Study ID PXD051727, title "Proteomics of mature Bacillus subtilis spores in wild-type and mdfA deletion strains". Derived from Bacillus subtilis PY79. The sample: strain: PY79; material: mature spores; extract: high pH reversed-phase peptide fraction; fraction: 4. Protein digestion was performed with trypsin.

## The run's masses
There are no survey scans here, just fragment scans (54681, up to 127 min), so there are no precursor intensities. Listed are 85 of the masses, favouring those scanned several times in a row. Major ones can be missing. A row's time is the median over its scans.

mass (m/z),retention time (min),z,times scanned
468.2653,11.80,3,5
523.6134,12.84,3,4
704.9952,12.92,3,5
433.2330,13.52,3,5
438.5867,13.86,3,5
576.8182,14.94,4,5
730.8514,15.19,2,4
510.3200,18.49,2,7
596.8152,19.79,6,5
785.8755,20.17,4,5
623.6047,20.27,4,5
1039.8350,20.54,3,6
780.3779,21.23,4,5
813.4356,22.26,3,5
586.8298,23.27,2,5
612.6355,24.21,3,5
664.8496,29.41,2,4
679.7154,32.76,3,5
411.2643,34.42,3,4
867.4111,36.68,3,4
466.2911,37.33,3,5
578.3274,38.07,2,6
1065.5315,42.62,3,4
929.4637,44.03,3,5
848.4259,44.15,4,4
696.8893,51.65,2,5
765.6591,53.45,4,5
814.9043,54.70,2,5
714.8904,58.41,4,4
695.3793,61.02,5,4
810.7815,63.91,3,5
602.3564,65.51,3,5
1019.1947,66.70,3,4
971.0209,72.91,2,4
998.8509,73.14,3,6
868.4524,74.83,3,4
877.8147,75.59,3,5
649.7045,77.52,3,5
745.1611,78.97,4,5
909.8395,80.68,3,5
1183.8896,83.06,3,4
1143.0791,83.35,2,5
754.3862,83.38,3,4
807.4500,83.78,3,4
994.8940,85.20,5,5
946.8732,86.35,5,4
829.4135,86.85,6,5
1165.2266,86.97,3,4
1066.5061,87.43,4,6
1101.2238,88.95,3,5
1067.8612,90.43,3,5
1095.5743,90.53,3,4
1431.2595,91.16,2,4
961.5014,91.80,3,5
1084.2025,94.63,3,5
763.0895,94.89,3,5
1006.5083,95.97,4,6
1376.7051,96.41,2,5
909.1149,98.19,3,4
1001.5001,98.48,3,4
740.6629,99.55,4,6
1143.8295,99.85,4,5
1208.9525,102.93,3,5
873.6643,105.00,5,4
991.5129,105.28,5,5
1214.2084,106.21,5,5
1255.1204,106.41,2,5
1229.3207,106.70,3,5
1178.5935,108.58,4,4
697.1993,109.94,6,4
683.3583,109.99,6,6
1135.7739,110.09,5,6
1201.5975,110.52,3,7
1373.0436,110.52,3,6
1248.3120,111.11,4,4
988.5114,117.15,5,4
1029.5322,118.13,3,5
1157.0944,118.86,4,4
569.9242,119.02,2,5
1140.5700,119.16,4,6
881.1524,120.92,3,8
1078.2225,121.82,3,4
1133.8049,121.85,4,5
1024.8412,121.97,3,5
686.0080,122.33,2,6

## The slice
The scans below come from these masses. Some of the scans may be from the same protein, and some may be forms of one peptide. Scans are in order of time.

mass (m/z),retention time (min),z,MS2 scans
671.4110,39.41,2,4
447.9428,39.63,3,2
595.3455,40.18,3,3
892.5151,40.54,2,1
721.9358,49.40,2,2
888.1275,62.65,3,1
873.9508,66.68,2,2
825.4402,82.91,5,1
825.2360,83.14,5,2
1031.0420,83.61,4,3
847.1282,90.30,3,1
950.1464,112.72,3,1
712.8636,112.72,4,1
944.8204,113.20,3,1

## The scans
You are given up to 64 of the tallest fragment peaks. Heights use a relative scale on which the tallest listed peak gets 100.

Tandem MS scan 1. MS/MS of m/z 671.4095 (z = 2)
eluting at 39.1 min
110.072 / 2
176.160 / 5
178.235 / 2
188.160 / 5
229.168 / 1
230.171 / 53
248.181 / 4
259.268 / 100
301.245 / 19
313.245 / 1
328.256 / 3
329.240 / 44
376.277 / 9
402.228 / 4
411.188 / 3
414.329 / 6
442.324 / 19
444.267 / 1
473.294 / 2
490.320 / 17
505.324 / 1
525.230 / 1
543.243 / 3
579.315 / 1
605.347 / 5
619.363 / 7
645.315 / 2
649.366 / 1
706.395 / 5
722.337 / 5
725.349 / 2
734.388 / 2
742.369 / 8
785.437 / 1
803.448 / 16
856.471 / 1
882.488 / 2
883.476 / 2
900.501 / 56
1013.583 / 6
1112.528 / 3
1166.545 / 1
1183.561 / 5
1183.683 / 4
Peptide: [TMT6plex]-VIPPTDNK[TMT6plex] [almost certain]
Peak annotations: 376.277 = y1, 490.320 = y2, 605.347 = y3, 706.395 = y4, 803.448 = y5, 402.228 = y5^2, 900.501 = y6, 1013.583 = y7, 329.240 = b1, 442.324 = b2, 473.294 = y2-NH3, 785.437 = y5-H2O, 882.488 = y6-H2O, 883.476 = y6-NH3, 301.245 = a1, 414.329 = a2, 411.188 = internal PPTD, 525.230 = internal PPTDN, 230.171 = intact tag

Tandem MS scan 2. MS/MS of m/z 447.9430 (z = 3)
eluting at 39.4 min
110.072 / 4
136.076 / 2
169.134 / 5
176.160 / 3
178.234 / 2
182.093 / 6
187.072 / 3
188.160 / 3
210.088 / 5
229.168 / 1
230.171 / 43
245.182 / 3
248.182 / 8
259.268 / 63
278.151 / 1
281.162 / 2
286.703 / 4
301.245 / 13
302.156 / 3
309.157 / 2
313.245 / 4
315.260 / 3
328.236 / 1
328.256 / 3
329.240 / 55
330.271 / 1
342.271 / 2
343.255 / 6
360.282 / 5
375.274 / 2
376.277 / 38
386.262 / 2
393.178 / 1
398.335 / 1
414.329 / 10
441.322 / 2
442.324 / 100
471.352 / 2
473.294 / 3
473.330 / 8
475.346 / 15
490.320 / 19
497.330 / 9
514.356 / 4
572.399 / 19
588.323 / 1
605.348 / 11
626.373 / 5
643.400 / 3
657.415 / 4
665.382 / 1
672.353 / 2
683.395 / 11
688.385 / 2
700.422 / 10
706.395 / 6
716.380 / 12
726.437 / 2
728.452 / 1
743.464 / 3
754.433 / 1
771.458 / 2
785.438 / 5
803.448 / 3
The same neutral mass as scan 1, in a different charge state and at about the same time. The peaks in common include that scan's b1, b2, y1, y2, y3, y4 and y5.
Peptide: [TMT6plex]-VIPPTDNK[TMT6plex] [almost certain]
Peak annotations: 376.277 = y1, 490.320 = y2, 605.348 = y3, 706.395 = y4, 803.448 = y5, 329.240 = b1, 442.324 = b2, 473.294 = y2-NH3, 588.323 = y3-NH3, 688.385 = y4-H2O, 785.438 = y5-H2O, 301.245 = a1, 414.329 = a2, 230.171 = intact tag

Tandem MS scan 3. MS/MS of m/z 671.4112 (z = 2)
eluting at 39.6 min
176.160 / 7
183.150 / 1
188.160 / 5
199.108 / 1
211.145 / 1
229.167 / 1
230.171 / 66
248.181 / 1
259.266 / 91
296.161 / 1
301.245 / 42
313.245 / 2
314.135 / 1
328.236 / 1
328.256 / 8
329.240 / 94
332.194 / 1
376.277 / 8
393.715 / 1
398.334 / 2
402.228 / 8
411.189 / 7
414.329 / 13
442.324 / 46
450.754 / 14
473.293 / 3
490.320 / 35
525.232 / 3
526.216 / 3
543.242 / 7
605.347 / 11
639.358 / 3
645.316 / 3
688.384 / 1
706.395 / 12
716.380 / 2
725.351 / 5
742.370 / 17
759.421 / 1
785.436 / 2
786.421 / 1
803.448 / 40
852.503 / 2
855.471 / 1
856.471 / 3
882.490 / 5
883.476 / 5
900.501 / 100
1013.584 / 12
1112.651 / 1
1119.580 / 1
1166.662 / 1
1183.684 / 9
Same neutral mass as scan 2, at another charge and at about the same time. Shared peaks include that scan's b1, b2, y1, y2, y3, y4 and y5.
Peptide: [TMT6plex]-VIPPTDNK[TMT6plex] [almost certain]
Peak annotations: 376.277 = y1, 490.320 = y2, 605.347 = y3, 706.395 = y4, 803.448 = y5, 402.228 = y5^2, 900.501 = y6, 450.754 = y6^2, 1013.584 = y7, 329.240 = b1, 442.324 = b2, 852.503 = b6, 473.293 = y2-NH3, 688.384 = y4-H2O, 785.436 = y5-H2O, 786.421 = y5-NH3, 393.715 = y5-NH3^2, 882.490 = y6-H2O, 883.476 = y6-NH3, 301.245 = a1, 414.329 = a2, 183.150 = internal IP-CO, 199.108 = internal PT, 211.145 = internal IP, 296.161 = internal PPT, 314.135 = internal PTD, 411.189 = internal PPTD, 525.232 = internal PPTDN, 230.171 = intact tag

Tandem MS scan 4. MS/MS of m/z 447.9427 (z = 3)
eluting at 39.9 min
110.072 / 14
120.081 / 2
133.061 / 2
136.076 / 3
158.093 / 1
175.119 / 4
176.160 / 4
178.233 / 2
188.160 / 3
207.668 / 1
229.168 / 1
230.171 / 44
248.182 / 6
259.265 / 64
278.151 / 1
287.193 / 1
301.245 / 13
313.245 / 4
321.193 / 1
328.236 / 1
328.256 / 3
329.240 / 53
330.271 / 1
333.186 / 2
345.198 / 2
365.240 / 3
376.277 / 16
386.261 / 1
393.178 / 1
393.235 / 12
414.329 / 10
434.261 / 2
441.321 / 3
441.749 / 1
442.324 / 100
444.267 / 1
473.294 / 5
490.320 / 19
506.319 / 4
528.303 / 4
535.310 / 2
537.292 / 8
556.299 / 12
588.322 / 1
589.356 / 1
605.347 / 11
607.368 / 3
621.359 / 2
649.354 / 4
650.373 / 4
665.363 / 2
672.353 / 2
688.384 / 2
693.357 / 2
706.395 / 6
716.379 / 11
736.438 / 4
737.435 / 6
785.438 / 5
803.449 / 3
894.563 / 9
The same precursor as scan 2. Shared peaks include scan 2's b1, b2, y1, y2, y3, y4 and y5.
Peptide: [TMT6plex]-VIPPTDNK[TMT6plex] [almost certain]
Peak annotations: 376.277 = y1, 490.320 = y2, 605.347 = y3, 706.395 = y4, 803.449 = y5, 329.240 = b1, 442.324 = b2, 473.294 = y2-NH3, 588.322 = y3-NH3, 688.384 = y4-H2O, 785.438 = y5-H2O, 441.749 = y6-H2O^2, 301.245 = a1, 414.329 = a2, 230.171 = intact tag

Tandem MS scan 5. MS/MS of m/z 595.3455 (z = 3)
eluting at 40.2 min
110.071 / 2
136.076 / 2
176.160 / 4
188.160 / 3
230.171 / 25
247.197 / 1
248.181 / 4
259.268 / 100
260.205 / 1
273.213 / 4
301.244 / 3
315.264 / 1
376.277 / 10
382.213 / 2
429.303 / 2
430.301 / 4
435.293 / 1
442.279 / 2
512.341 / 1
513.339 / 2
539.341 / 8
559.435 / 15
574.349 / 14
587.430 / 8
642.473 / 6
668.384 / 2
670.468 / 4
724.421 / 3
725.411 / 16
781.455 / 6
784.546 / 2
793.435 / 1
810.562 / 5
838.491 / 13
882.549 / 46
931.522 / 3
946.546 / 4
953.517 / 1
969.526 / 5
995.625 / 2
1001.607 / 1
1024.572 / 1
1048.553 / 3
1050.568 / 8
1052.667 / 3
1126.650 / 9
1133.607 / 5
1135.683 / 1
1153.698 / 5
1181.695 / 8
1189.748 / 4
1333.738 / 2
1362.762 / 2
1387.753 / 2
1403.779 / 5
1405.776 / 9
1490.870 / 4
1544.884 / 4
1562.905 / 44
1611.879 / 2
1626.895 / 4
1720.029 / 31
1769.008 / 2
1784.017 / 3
Peptide: [TMT6plex]-K[TMT6plex]M[Oxidation]PDIGEYK[TMT6plex] [almost certain]
Peak annotations: 376.277 = y1, 539.341 = y2, 668.384 = y3, 725.411 = y4, 838.491 = y5, 953.517 = y6, 1050.568 = y7, 587.430 = b1, 946.546 = b4, 1133.607 = y8-CH4SO, 670.468 = b2-CH4SO, 882.549 = b4-CH4SO, 1181.695 = b7-CH4SO, 559.435 = a1, 136.076 = immonium Y, 230.171 = intact tag

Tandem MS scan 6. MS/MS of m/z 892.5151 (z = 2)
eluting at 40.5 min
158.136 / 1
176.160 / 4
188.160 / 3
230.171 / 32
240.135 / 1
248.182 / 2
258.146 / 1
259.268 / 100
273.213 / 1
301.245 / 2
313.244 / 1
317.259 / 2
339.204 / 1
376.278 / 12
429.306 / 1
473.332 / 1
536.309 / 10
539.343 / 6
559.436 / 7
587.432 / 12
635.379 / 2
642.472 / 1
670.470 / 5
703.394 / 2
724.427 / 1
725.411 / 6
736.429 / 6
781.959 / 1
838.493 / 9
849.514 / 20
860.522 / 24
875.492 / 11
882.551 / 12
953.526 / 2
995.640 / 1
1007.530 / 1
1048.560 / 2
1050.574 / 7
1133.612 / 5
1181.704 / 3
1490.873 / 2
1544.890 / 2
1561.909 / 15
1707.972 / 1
The same neutral mass as scan 5, in a different charge state and at about the same time. The peaks in common include that scan's b1, y1, y2, y4, y5, y6 and y7.
Peptide: [TMT6plex]-K[TMT6plex]M[Oxidation]PDIGEYK[TMT6plex] [almost certain]
Peak annotations: 376.278 = y1, 539.343 = y2, 725.411 = y4, 838.493 = y5, 953.526 = y6, 1050.574 = y7, 587.432 = b1, 1133.612 = y8-CH4SO, 670.470 = b2-CH4SO, 882.551 = b4-CH4SO, 995.640 = b5-CH4SO, 1181.704 = b7-CH4SO, 559.436 = a1, 860.522 = p-CH4SO^2, 230.171 = intact tag

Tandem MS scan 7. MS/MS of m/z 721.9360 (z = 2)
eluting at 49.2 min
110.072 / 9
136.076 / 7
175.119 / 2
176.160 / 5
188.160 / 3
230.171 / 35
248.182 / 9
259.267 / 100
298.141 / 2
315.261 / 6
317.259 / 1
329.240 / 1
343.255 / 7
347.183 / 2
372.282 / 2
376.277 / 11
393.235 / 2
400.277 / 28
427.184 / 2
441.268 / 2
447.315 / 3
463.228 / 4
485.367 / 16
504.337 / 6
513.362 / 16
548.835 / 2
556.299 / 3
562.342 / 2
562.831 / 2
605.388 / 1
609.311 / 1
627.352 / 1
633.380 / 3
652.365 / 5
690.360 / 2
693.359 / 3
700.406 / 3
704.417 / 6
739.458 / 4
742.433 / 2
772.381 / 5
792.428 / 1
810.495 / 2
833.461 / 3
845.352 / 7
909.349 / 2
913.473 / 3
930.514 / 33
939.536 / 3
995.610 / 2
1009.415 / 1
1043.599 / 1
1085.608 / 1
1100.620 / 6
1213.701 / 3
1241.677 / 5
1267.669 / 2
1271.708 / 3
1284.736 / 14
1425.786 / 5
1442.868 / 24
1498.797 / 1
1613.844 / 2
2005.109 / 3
Peptide: [TMT6plex]-LGIPEAEQK[TMT6plex] [almost certain]
Peak annotations: 376.277 = y1, 504.337 = y2, 633.380 = y3, 704.417 = y4, 833.461 = y5, 930.514 = y6, 1043.599 = y7, 1100.620 = y8, 343.255 = b1, 400.277 = b2, 513.362 = b3, 739.458 = b5, 810.495 = b6, 939.536 = b7, 315.261 = a1, 372.282 = a2, 485.367 = a3, 1442.868 = p, 298.141 = internal PEA, 427.184 = internal PEAE, 230.171 = intact tag

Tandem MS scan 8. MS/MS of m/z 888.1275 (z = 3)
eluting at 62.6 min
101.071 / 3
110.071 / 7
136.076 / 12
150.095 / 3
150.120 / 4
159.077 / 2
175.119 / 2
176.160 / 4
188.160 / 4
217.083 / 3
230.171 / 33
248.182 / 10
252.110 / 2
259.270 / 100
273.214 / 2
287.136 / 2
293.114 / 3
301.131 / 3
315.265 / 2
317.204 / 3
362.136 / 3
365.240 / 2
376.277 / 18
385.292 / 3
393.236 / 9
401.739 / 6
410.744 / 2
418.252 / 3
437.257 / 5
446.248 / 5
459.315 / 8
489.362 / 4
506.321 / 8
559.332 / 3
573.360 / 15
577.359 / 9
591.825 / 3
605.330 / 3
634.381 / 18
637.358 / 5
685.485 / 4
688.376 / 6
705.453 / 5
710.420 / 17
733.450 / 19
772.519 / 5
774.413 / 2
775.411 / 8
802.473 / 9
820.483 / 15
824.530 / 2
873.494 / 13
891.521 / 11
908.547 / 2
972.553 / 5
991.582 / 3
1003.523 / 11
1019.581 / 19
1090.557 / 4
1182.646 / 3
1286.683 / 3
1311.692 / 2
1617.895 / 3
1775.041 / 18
Peptide: [TMT6plex]-YLAGVSAQYESEVVYHNM[Oxidation]K[TMT6plex] [almost certain]
Peak annotations: 376.277 = y1, 637.358 = y3, 774.413 = y4, 393.236 = b1, 506.321 = b2, 577.359 = b3, 634.381 = b4, 733.450 = b5, 820.483 = b6, 891.521 = b7, 1019.581 = b8, 1182.646 = b9, 1311.692 = b10, 459.315 = y2-CH4SO, 573.360 = y3-CH4SO, 710.420 = y4-CH4SO, 972.553 = y6-CH4SO, 802.473 = b6-H2O, 365.240 = a1, 705.453 = a5, 991.582 = a8, 287.136 = internal SAQ, 101.071 = immonium Q, 110.071 = immonium H, 136.076 = immonium Y, 230.171 = intact tag

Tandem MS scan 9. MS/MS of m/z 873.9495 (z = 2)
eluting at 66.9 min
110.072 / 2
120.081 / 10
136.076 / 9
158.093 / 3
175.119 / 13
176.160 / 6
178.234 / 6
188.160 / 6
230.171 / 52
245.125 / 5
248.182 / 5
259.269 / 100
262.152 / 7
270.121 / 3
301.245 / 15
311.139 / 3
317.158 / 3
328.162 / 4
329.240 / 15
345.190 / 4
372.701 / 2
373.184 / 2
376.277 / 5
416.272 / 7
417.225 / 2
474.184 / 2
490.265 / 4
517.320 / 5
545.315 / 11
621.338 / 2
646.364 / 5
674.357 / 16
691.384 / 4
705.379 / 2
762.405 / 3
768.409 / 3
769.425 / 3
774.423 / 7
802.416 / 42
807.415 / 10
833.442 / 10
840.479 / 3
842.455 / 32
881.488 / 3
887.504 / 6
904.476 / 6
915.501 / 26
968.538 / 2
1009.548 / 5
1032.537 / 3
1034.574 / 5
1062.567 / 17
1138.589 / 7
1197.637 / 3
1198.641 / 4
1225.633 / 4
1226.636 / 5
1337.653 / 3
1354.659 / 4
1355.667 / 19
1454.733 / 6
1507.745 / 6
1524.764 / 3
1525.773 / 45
Peptide: [TMT6plex]-VSEEQLFYLM[Oxidation]SR [almost certain]
Peak annotations: 175.119 = y1, 262.152 = y2, 329.240 = b1, 416.272 = b2, 545.315 = b3, 674.357 = b4, 802.416 = b5, 915.501 = b6, 1062.567 = b7, 1225.633 = b8, 158.093 = y1-NH3, 245.125 = y2-NH3, 345.190 = y3-CH4SO, 621.338 = y5-CH4SO, 768.409 = y6-CH4SO, 881.488 = y7-CH4SO, 1009.548 = y8-CH4SO, 1138.589 = y9-CH4SO, 1354.659 = y11-CH4SO, 301.245 = a1, 517.320 = a3, 646.364 = a4, 774.423 = a5, 887.504 = a6, 1034.574 = a7, 1197.637 = a8, 474.184 = internal SEEQ, 120.081 = immonium F, 136.076 = immonium Y, 230.171 = intact tag, 1198.641 = a8 isotope, 1226.636 = b8 isotope

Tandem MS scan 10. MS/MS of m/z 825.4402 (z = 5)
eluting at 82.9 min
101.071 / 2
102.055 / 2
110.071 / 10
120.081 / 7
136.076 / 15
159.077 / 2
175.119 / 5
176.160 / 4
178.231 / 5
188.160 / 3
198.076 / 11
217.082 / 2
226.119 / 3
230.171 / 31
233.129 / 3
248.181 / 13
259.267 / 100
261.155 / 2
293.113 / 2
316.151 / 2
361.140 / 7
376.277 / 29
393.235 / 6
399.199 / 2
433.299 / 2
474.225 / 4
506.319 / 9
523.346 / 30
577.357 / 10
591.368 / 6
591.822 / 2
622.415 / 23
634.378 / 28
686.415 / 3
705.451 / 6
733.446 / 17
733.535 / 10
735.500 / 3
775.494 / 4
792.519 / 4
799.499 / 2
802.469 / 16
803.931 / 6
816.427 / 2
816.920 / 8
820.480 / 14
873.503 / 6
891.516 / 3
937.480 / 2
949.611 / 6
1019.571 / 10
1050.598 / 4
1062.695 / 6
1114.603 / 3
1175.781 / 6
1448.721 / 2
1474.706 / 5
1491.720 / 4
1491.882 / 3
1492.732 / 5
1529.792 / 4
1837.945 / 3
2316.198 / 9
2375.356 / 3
Peptide: [TMT6plex]-YLAGVSAQYESEVVYHNM[Oxidation]K[TMT6plex]EDLEAQGIVFK[TMT6plex] via the M+2 peak [highly likely]
Peak annotations: 376.277 = y1, 523.346 = y2, 622.415 = y3, 735.500 = y4, 792.519 = y5, 393.235 = b1, 506.319 = b2, 577.357 = b3, 634.378 = b4, 733.446 = b5, 820.480 = b6, 891.516 = b7, 1019.571 = b8, 775.494 = y5-NH3, 802.469 = b6-H2O, 873.503 = b7-H2O, 1492.732 = b22-NH3^2, 705.451 = a5, 159.077 = internal SA, 217.082 = internal ES, 293.113 = internal YE, 316.151 = internal SEV, 101.071 = immonium Q, 102.055 = immonium E, 110.071 = immonium H, 120.081 = immonium F, 136.076 = immonium Y, 230.171 = intact tag

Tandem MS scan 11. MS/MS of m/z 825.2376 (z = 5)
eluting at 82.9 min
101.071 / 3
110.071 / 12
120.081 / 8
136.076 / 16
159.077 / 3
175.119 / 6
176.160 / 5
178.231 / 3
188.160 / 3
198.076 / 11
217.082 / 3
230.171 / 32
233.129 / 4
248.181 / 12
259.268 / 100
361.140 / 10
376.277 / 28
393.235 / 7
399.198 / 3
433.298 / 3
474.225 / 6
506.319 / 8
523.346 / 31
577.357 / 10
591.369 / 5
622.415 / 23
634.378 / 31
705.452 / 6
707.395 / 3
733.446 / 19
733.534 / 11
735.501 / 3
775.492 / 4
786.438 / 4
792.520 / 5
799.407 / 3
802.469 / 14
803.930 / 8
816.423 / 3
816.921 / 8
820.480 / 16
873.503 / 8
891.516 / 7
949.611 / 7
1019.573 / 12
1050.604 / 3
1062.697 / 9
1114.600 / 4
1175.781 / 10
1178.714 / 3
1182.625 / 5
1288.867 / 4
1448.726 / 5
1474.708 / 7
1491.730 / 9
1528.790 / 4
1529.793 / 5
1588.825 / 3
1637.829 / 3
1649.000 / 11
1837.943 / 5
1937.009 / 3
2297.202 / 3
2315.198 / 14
Peptide: [TMT6plex]-YLAGVSAQYESEVVYHNM[Oxidation]K[TMT6plex]EDLEAQGIVFK[TMT6plex] via the M+1 peak [highly likely]
Peak annotations: 376.277 = y1, 523.346 = y2, 622.415 = y3, 735.501 = y4, 792.520 = y5, 393.235 = b1, 506.319 = b2, 577.357 = b3, 634.378 = b4, 733.446 = b5, 820.480 = b6, 891.516 = b7, 1019.573 = b8, 775.492 = y5-NH3, 802.469 = b6-H2O, 873.503 = b7-H2O, 705.452 = a5, 159.077 = internal SA, 217.082 = internal ES, 101.071 = immonium Q, 110.071 = immonium H, 120.081 = immonium F, 136.076 = immonium Y, 230.171 = intact tag

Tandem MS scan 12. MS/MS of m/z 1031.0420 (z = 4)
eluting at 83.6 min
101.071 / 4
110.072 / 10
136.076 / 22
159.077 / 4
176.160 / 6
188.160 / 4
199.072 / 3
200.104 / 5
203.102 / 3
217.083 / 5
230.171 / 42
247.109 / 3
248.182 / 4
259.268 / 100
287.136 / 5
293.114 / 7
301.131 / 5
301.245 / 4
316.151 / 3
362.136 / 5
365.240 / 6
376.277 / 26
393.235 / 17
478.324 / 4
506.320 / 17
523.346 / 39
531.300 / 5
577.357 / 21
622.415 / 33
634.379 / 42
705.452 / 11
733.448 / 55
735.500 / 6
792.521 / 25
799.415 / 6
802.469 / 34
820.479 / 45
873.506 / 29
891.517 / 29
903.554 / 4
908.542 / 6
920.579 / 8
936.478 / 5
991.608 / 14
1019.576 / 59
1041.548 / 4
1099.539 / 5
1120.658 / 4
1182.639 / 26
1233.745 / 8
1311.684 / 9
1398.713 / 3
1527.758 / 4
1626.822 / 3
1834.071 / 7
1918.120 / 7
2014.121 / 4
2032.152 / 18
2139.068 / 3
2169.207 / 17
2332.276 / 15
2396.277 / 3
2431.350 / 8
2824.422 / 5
Relative to scan 8, the neutral mass is about 1458.78 Da heavier. Shared peaks include that scan's b4, b5, b6, b7, b8, b9, b10 and y1.
Peptide: [TMT6plex]-YLAGVSAQYESEVVYHNM[Oxidation]K[TMT6plex]EDLEAQGIVFK[TMT6plex] [almost certain]
Peak annotations: 376.277 = y1, 523.346 = y2, 622.415 = y3, 735.500 = y4, 792.521 = y5, 920.579 = y6, 991.608 = y7, 1120.658 = y8, 1233.745 = y9, 2396.277 = y16, 393.235 = b1, 506.320 = b2, 577.357 = b3, 634.379 = b4, 733.448 = b5, 820.479 = b6, 891.517 = b7, 1019.576 = b8, 1182.639 = b9, 1311.684 = b10, 1398.713 = b11, 1527.758 = b12, 1626.822 = b13, 903.554 = y6-NH3, 1918.120 = y13-CH4SO, 2032.152 = y14-CH4SO, 2169.207 = y15-CH4SO, 2332.276 = y16-CH4SO, 2431.350 = y17-CH4SO, 802.469 = b6-H2O, 873.506 = b7-H2O, 2824.422 = b21-CH4SO, 365.240 = a1, 478.324 = a2, 705.452 = a5, 159.077 = internal SA, 199.072 = internal ES-H2O, 200.104 = internal AQ, 217.083 = internal ES, 287.136 = internal SAQ, 293.114 = internal YE, 301.131 = internal YH, 316.151 = internal SEV, 101.071 = immonium Q, 110.072 = immonium H, 136.076 = immonium Y, 230.171 = intact tag

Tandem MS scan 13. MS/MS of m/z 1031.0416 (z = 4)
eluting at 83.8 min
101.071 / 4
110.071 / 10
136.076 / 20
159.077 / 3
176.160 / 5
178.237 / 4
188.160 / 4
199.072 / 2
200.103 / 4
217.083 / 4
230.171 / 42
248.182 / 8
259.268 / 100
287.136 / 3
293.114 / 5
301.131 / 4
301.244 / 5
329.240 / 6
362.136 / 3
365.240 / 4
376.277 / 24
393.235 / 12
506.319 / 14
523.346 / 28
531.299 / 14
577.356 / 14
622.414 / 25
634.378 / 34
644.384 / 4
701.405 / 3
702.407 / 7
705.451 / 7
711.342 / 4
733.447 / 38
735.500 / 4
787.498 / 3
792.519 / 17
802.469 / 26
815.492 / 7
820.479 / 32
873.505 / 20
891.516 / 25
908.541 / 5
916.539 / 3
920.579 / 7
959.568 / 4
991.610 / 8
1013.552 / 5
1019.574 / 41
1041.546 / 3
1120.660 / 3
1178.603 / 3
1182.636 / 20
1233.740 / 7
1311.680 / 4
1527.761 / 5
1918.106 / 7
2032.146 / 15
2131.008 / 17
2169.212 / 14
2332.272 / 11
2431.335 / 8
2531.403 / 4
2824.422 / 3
The same precursor as scan 12 and at about the same time. Shared peaks include that scan's y2, y3, y4, y5, y6, y7, y8 and y9.
Peptide: [TMT6plex]-YLAGVSAQYESEVVYHNM[Oxidation]K[TMT6plex]EDLEAQGIVFK[TMT6plex] [almost certain]
Peak annotations: 376.277 = y1, 523.346 = y2, 622.414 = y3, 735.500 = y4, 792.519 = y5, 920.579 = y6, 991.610 = y7, 1120.660 = y8, 1233.740 = y9, 393.235 = b1, 506.319 = b2, 577.356 = b3, 634.378 = b4, 733.447 = b5, 820.479 = b6, 891.516 = b7, 1019.574 = b8, 1182.636 = b9, 1311.680 = b10, 1527.761 = b12, 1918.106 = y13-CH4SO, 2032.146 = y14-CH4SO, 2169.212 = y15-CH4SO, 2332.272 = y16-CH4SO, 2431.335 = y17-CH4SO, 802.469 = b6-H2O, 873.505 = b7-H2O, 2824.422 = b21-CH4SO, 365.240 = a1, 705.451 = a5, 159.077 = internal SA, 199.072 = internal ES-H2O, 200.103 = internal AQ, 217.083 = internal ES, 287.136 = internal SAQ, 293.114 = internal YE, 301.131 = internal YH, 101.071 = immonium Q, 110.071 = immonium H, 136.076 = immonium Y, 230.171 = intact tag

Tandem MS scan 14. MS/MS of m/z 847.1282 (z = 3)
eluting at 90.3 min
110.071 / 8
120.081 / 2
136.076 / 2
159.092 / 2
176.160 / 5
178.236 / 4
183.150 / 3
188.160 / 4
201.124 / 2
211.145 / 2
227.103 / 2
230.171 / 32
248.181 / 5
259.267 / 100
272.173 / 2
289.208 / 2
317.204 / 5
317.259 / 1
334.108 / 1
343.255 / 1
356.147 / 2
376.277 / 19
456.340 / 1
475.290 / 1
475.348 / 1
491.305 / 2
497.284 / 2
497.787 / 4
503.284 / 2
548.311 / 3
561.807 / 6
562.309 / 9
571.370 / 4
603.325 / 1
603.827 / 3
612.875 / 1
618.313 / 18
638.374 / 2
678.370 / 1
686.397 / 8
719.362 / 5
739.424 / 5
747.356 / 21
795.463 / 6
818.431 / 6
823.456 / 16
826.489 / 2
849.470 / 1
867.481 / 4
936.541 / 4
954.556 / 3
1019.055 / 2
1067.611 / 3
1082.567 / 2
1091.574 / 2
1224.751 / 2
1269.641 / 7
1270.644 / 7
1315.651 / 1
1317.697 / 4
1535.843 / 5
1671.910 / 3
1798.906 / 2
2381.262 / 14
Peptide: [TMT6plex]-SWDEVPEEIK[TMT6plex]QTFDK[TMT6plex] via the M+1 peak [almost certain]
Peak annotations: 376.277 = y1, 491.305 = y2, 638.374 = y3, 739.424 = y4, 867.481 = y5, 1224.751 = y6, 612.875 = y6^2, 317.204 = b1, 503.284 = b2, 618.313 = b3, 747.356 = b4, 1671.910 = b10, 849.470 = y5-H2O, 289.208 = a1, 475.290 = a2, 719.362 = a4, 356.147 = internal PEE, 826.489 = internal PEEIK[TMT6plex], 954.556 = internal PEEIK[TMT6plex]Q, 120.081 = immonium F, 159.092 = immonium W, 230.171 = intact tag

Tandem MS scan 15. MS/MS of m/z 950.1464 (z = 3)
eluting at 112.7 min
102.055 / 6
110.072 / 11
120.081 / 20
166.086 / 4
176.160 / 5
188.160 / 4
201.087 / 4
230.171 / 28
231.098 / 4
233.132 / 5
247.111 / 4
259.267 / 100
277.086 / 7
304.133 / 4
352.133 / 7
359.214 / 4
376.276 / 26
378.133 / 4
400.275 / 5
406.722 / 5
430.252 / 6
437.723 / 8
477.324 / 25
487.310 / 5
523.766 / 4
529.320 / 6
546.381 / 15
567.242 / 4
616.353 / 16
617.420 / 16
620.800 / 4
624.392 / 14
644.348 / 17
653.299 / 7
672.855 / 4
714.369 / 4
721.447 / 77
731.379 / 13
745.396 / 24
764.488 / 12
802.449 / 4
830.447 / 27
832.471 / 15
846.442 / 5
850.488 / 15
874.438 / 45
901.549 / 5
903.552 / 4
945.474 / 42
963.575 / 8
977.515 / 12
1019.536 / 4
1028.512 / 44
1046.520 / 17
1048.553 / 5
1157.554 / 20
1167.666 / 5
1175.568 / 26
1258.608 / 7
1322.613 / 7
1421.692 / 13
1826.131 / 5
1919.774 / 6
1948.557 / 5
Peptide: [TMT6plex]-GISEEEATEM[Oxidation]IVM[Oxidation]GFIEPFTK[TMT6plex] [highly likely]
Peak annotations: 376.276 = y1, 477.324 = y2, 624.392 = y3, 721.447 = y4, 850.488 = y5, 963.575 = y6, 1167.666 = y8, 400.275 = b2, 487.310 = b3, 616.353 = b4, 745.396 = b5, 874.438 = b6, 945.474 = b7, 1046.520 = b8, 1175.568 = b9, 1322.613 = b10, 1028.512 = b8-H2O, 1157.554 = b9-H2O, 1258.608 = b10-CH4SO, 846.442 = a6, 201.087 = internal EA, 231.098 = internal TE, 247.111 = internal VM[Oxidation], 277.086 = internal EM[Oxidation], 304.133 = internal VM[Oxidation]G, 352.133 = internal M[Oxidation]GF, 378.133 = internal TEM[Oxidation], 102.055 = immonium E, 120.081 = immonium F, 230.171 = intact tag

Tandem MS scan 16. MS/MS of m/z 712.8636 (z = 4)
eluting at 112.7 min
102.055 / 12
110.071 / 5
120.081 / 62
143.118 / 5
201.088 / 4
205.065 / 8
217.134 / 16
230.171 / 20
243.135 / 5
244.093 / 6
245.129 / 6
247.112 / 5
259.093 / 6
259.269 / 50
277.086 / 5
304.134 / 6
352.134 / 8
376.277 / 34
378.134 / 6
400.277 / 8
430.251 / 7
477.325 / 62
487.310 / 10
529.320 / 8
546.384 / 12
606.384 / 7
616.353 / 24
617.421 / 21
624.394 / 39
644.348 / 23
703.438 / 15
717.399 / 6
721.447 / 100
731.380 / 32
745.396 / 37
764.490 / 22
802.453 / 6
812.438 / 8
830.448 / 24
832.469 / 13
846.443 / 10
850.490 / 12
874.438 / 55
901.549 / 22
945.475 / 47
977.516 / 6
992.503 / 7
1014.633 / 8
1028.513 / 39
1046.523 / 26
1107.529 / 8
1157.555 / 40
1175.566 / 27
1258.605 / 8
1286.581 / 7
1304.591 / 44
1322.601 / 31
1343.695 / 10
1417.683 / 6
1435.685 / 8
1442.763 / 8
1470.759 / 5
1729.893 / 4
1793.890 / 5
Same neutral mass as scan 15, at another charge and at about the same time. The peaks in common include scan 15's b8, b9, b10, y1, y2, y3, y4 and y5.
Peptide: [TMT6plex]-GISEEEATEM[Oxidation]IVM[Oxidation]GFIEPFTK[TMT6plex] [almost certain]
Peak annotations: 376.277 = y1, 477.325 = y2, 624.394 = y3, 721.447 = y4, 850.490 = y5, 400.277 = b2, 487.310 = b3, 616.353 = b4, 745.396 = b5, 874.438 = b6, 945.475 = b7, 1046.523 = b8, 1175.566 = b9, 1322.601 = b10, 1435.685 = b11, 606.384 = y3-H2O, 703.438 = y4-H2O, 1028.513 = b8-H2O, 1157.555 = b9-H2O, 1258.605 = b10-CH4SO, 1304.591 = b10-H2O, 1417.683 = b11-H2O, 1470.759 = b12-CH4SO, 717.399 = a5, 846.443 = a6, 201.088 = internal EA, 205.065 = internal M[Oxidation]G, 217.134 = internal PF-CO, 243.135 = internal IE, 245.129 = internal PF, 247.112 = internal VM[Oxidation], 259.093 = internal EE, 277.086 = internal EM[Oxidation], 304.134 = internal VM[Oxidation]G, 352.134 = internal M[Oxidation]GF, 378.134 = internal TEM[Oxidation], 102.055 = immonium E, 120.081 = immonium F, 230.171 = intact tag

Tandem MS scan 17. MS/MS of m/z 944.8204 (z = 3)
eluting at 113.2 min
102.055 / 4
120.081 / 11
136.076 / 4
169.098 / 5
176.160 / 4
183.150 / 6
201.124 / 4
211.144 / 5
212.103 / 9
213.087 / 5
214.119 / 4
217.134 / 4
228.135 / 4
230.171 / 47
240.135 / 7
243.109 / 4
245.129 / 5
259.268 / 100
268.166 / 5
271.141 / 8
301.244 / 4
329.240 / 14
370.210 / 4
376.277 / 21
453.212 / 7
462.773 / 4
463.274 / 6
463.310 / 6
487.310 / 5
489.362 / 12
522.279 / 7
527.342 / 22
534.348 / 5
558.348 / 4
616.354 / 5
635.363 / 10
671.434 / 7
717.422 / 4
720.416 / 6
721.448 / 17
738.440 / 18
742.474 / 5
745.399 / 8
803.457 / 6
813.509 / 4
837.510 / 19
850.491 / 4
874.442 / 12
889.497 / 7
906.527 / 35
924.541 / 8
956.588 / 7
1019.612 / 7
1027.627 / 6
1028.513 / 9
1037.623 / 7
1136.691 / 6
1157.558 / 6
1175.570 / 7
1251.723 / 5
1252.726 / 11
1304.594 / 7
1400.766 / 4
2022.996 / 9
Compared with scan 15, this peptide measures about 15.98 Da lighter. Shared peaks include that scan's b3, b4, b5, b6, b9, y1, y4 and y5.
Peptide: [TMT6plex]-GISEEEATEM[Oxidation]IVMGFIEPFTK[TMT6plex] [more likely than not] or [TMT6plex]-GISEEEATEMIVM[Oxidation]GFIEPFTK[TMT6plex] [less likely]
The peaks do not settle the modification site.
Peak annotations, taking the likeliest candidate: 376.277 = y1, 721.448 = y4, 850.491 = y5, 487.310 = b3, 616.354 = b4, 745.399 = b5, 874.442 = b6, 1175.570 = b9, 1028.513 = b8-H2O, 1157.558 = b9-H2O, 1304.594 = b10-H2O, 102.055 = immonium E, 120.081 = immonium F, 230.171 = intact tag

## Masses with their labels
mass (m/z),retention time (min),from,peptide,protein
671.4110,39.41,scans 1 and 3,[TMT6plex]-VIPPTDNK[TMT6plex],sufB
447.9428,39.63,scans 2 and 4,[TMT6plex]-VIPPTDNK[TMT6plex],sufB
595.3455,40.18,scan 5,[TMT6plex]-K[TMT6plex]M[Oxidation]PDIGEYK[TMT6plex],sufB
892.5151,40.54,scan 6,[TMT6plex]-K[TMT6plex]M[Oxidation]PDIGEYK[TMT6plex],sufB
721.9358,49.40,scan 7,[TMT6plex]-LGIPEAEQK[TMT6plex],sufB
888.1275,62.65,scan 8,[TMT6plex]-YLAGVSAQYESEVVYHNM[Oxidation]K[TMT6plex],sufB
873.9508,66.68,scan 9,[TMT6plex]-VSEEQLFYLM[Oxidation]SR,sufB
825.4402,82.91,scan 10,[TMT6plex]-YLAGVSAQYESEVVYHNM[Oxidation]K[TMT6plex]EDLEAQGIVFK[TMT6plex] via the M+2 peak,sufB
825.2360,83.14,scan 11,[TMT6plex]-YLAGVSAQYESEVVYHNM[Oxidation]K[TMT6plex]EDLEAQGIVFK[TMT6plex] via the M+1 peak,sufB
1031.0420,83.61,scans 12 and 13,[TMT6plex]-YLAGVSAQYESEVVYHNM[Oxidation]K[TMT6plex]EDLEAQGIVFK[TMT6plex],sufB
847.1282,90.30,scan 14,[TMT6plex]-SWDEVPEEIK[TMT6plex]QTFDK[TMT6plex] via the M+1 peak,sufB
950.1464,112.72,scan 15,[TMT6plex]-GISEEEATEM[Oxidation]IVM[Oxidation]GFIEPFTK[TMT6plex],sufB
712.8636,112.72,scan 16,[TMT6plex]-GISEEEATEM[Oxidation]IVM[Oxidation]GFIEPFTK[TMT6plex],sufB
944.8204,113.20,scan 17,[TMT6plex]-GISEEEATEM[Oxidation]IVMGFIEPFTK[TMT6plex] (site uncertain),sufB

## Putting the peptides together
- Scans 1, 2, 3, 4, 5, 6, 7, 8, 9, 10, 11, 12, 13, 14, 15, 16 and 17: 8 peptides of Iron-sulfur cluster assembly protein SufB (sufB, O32162). These scans cover residues 4-12, 91-144, 164-171 and 410-442 of its 465 residues.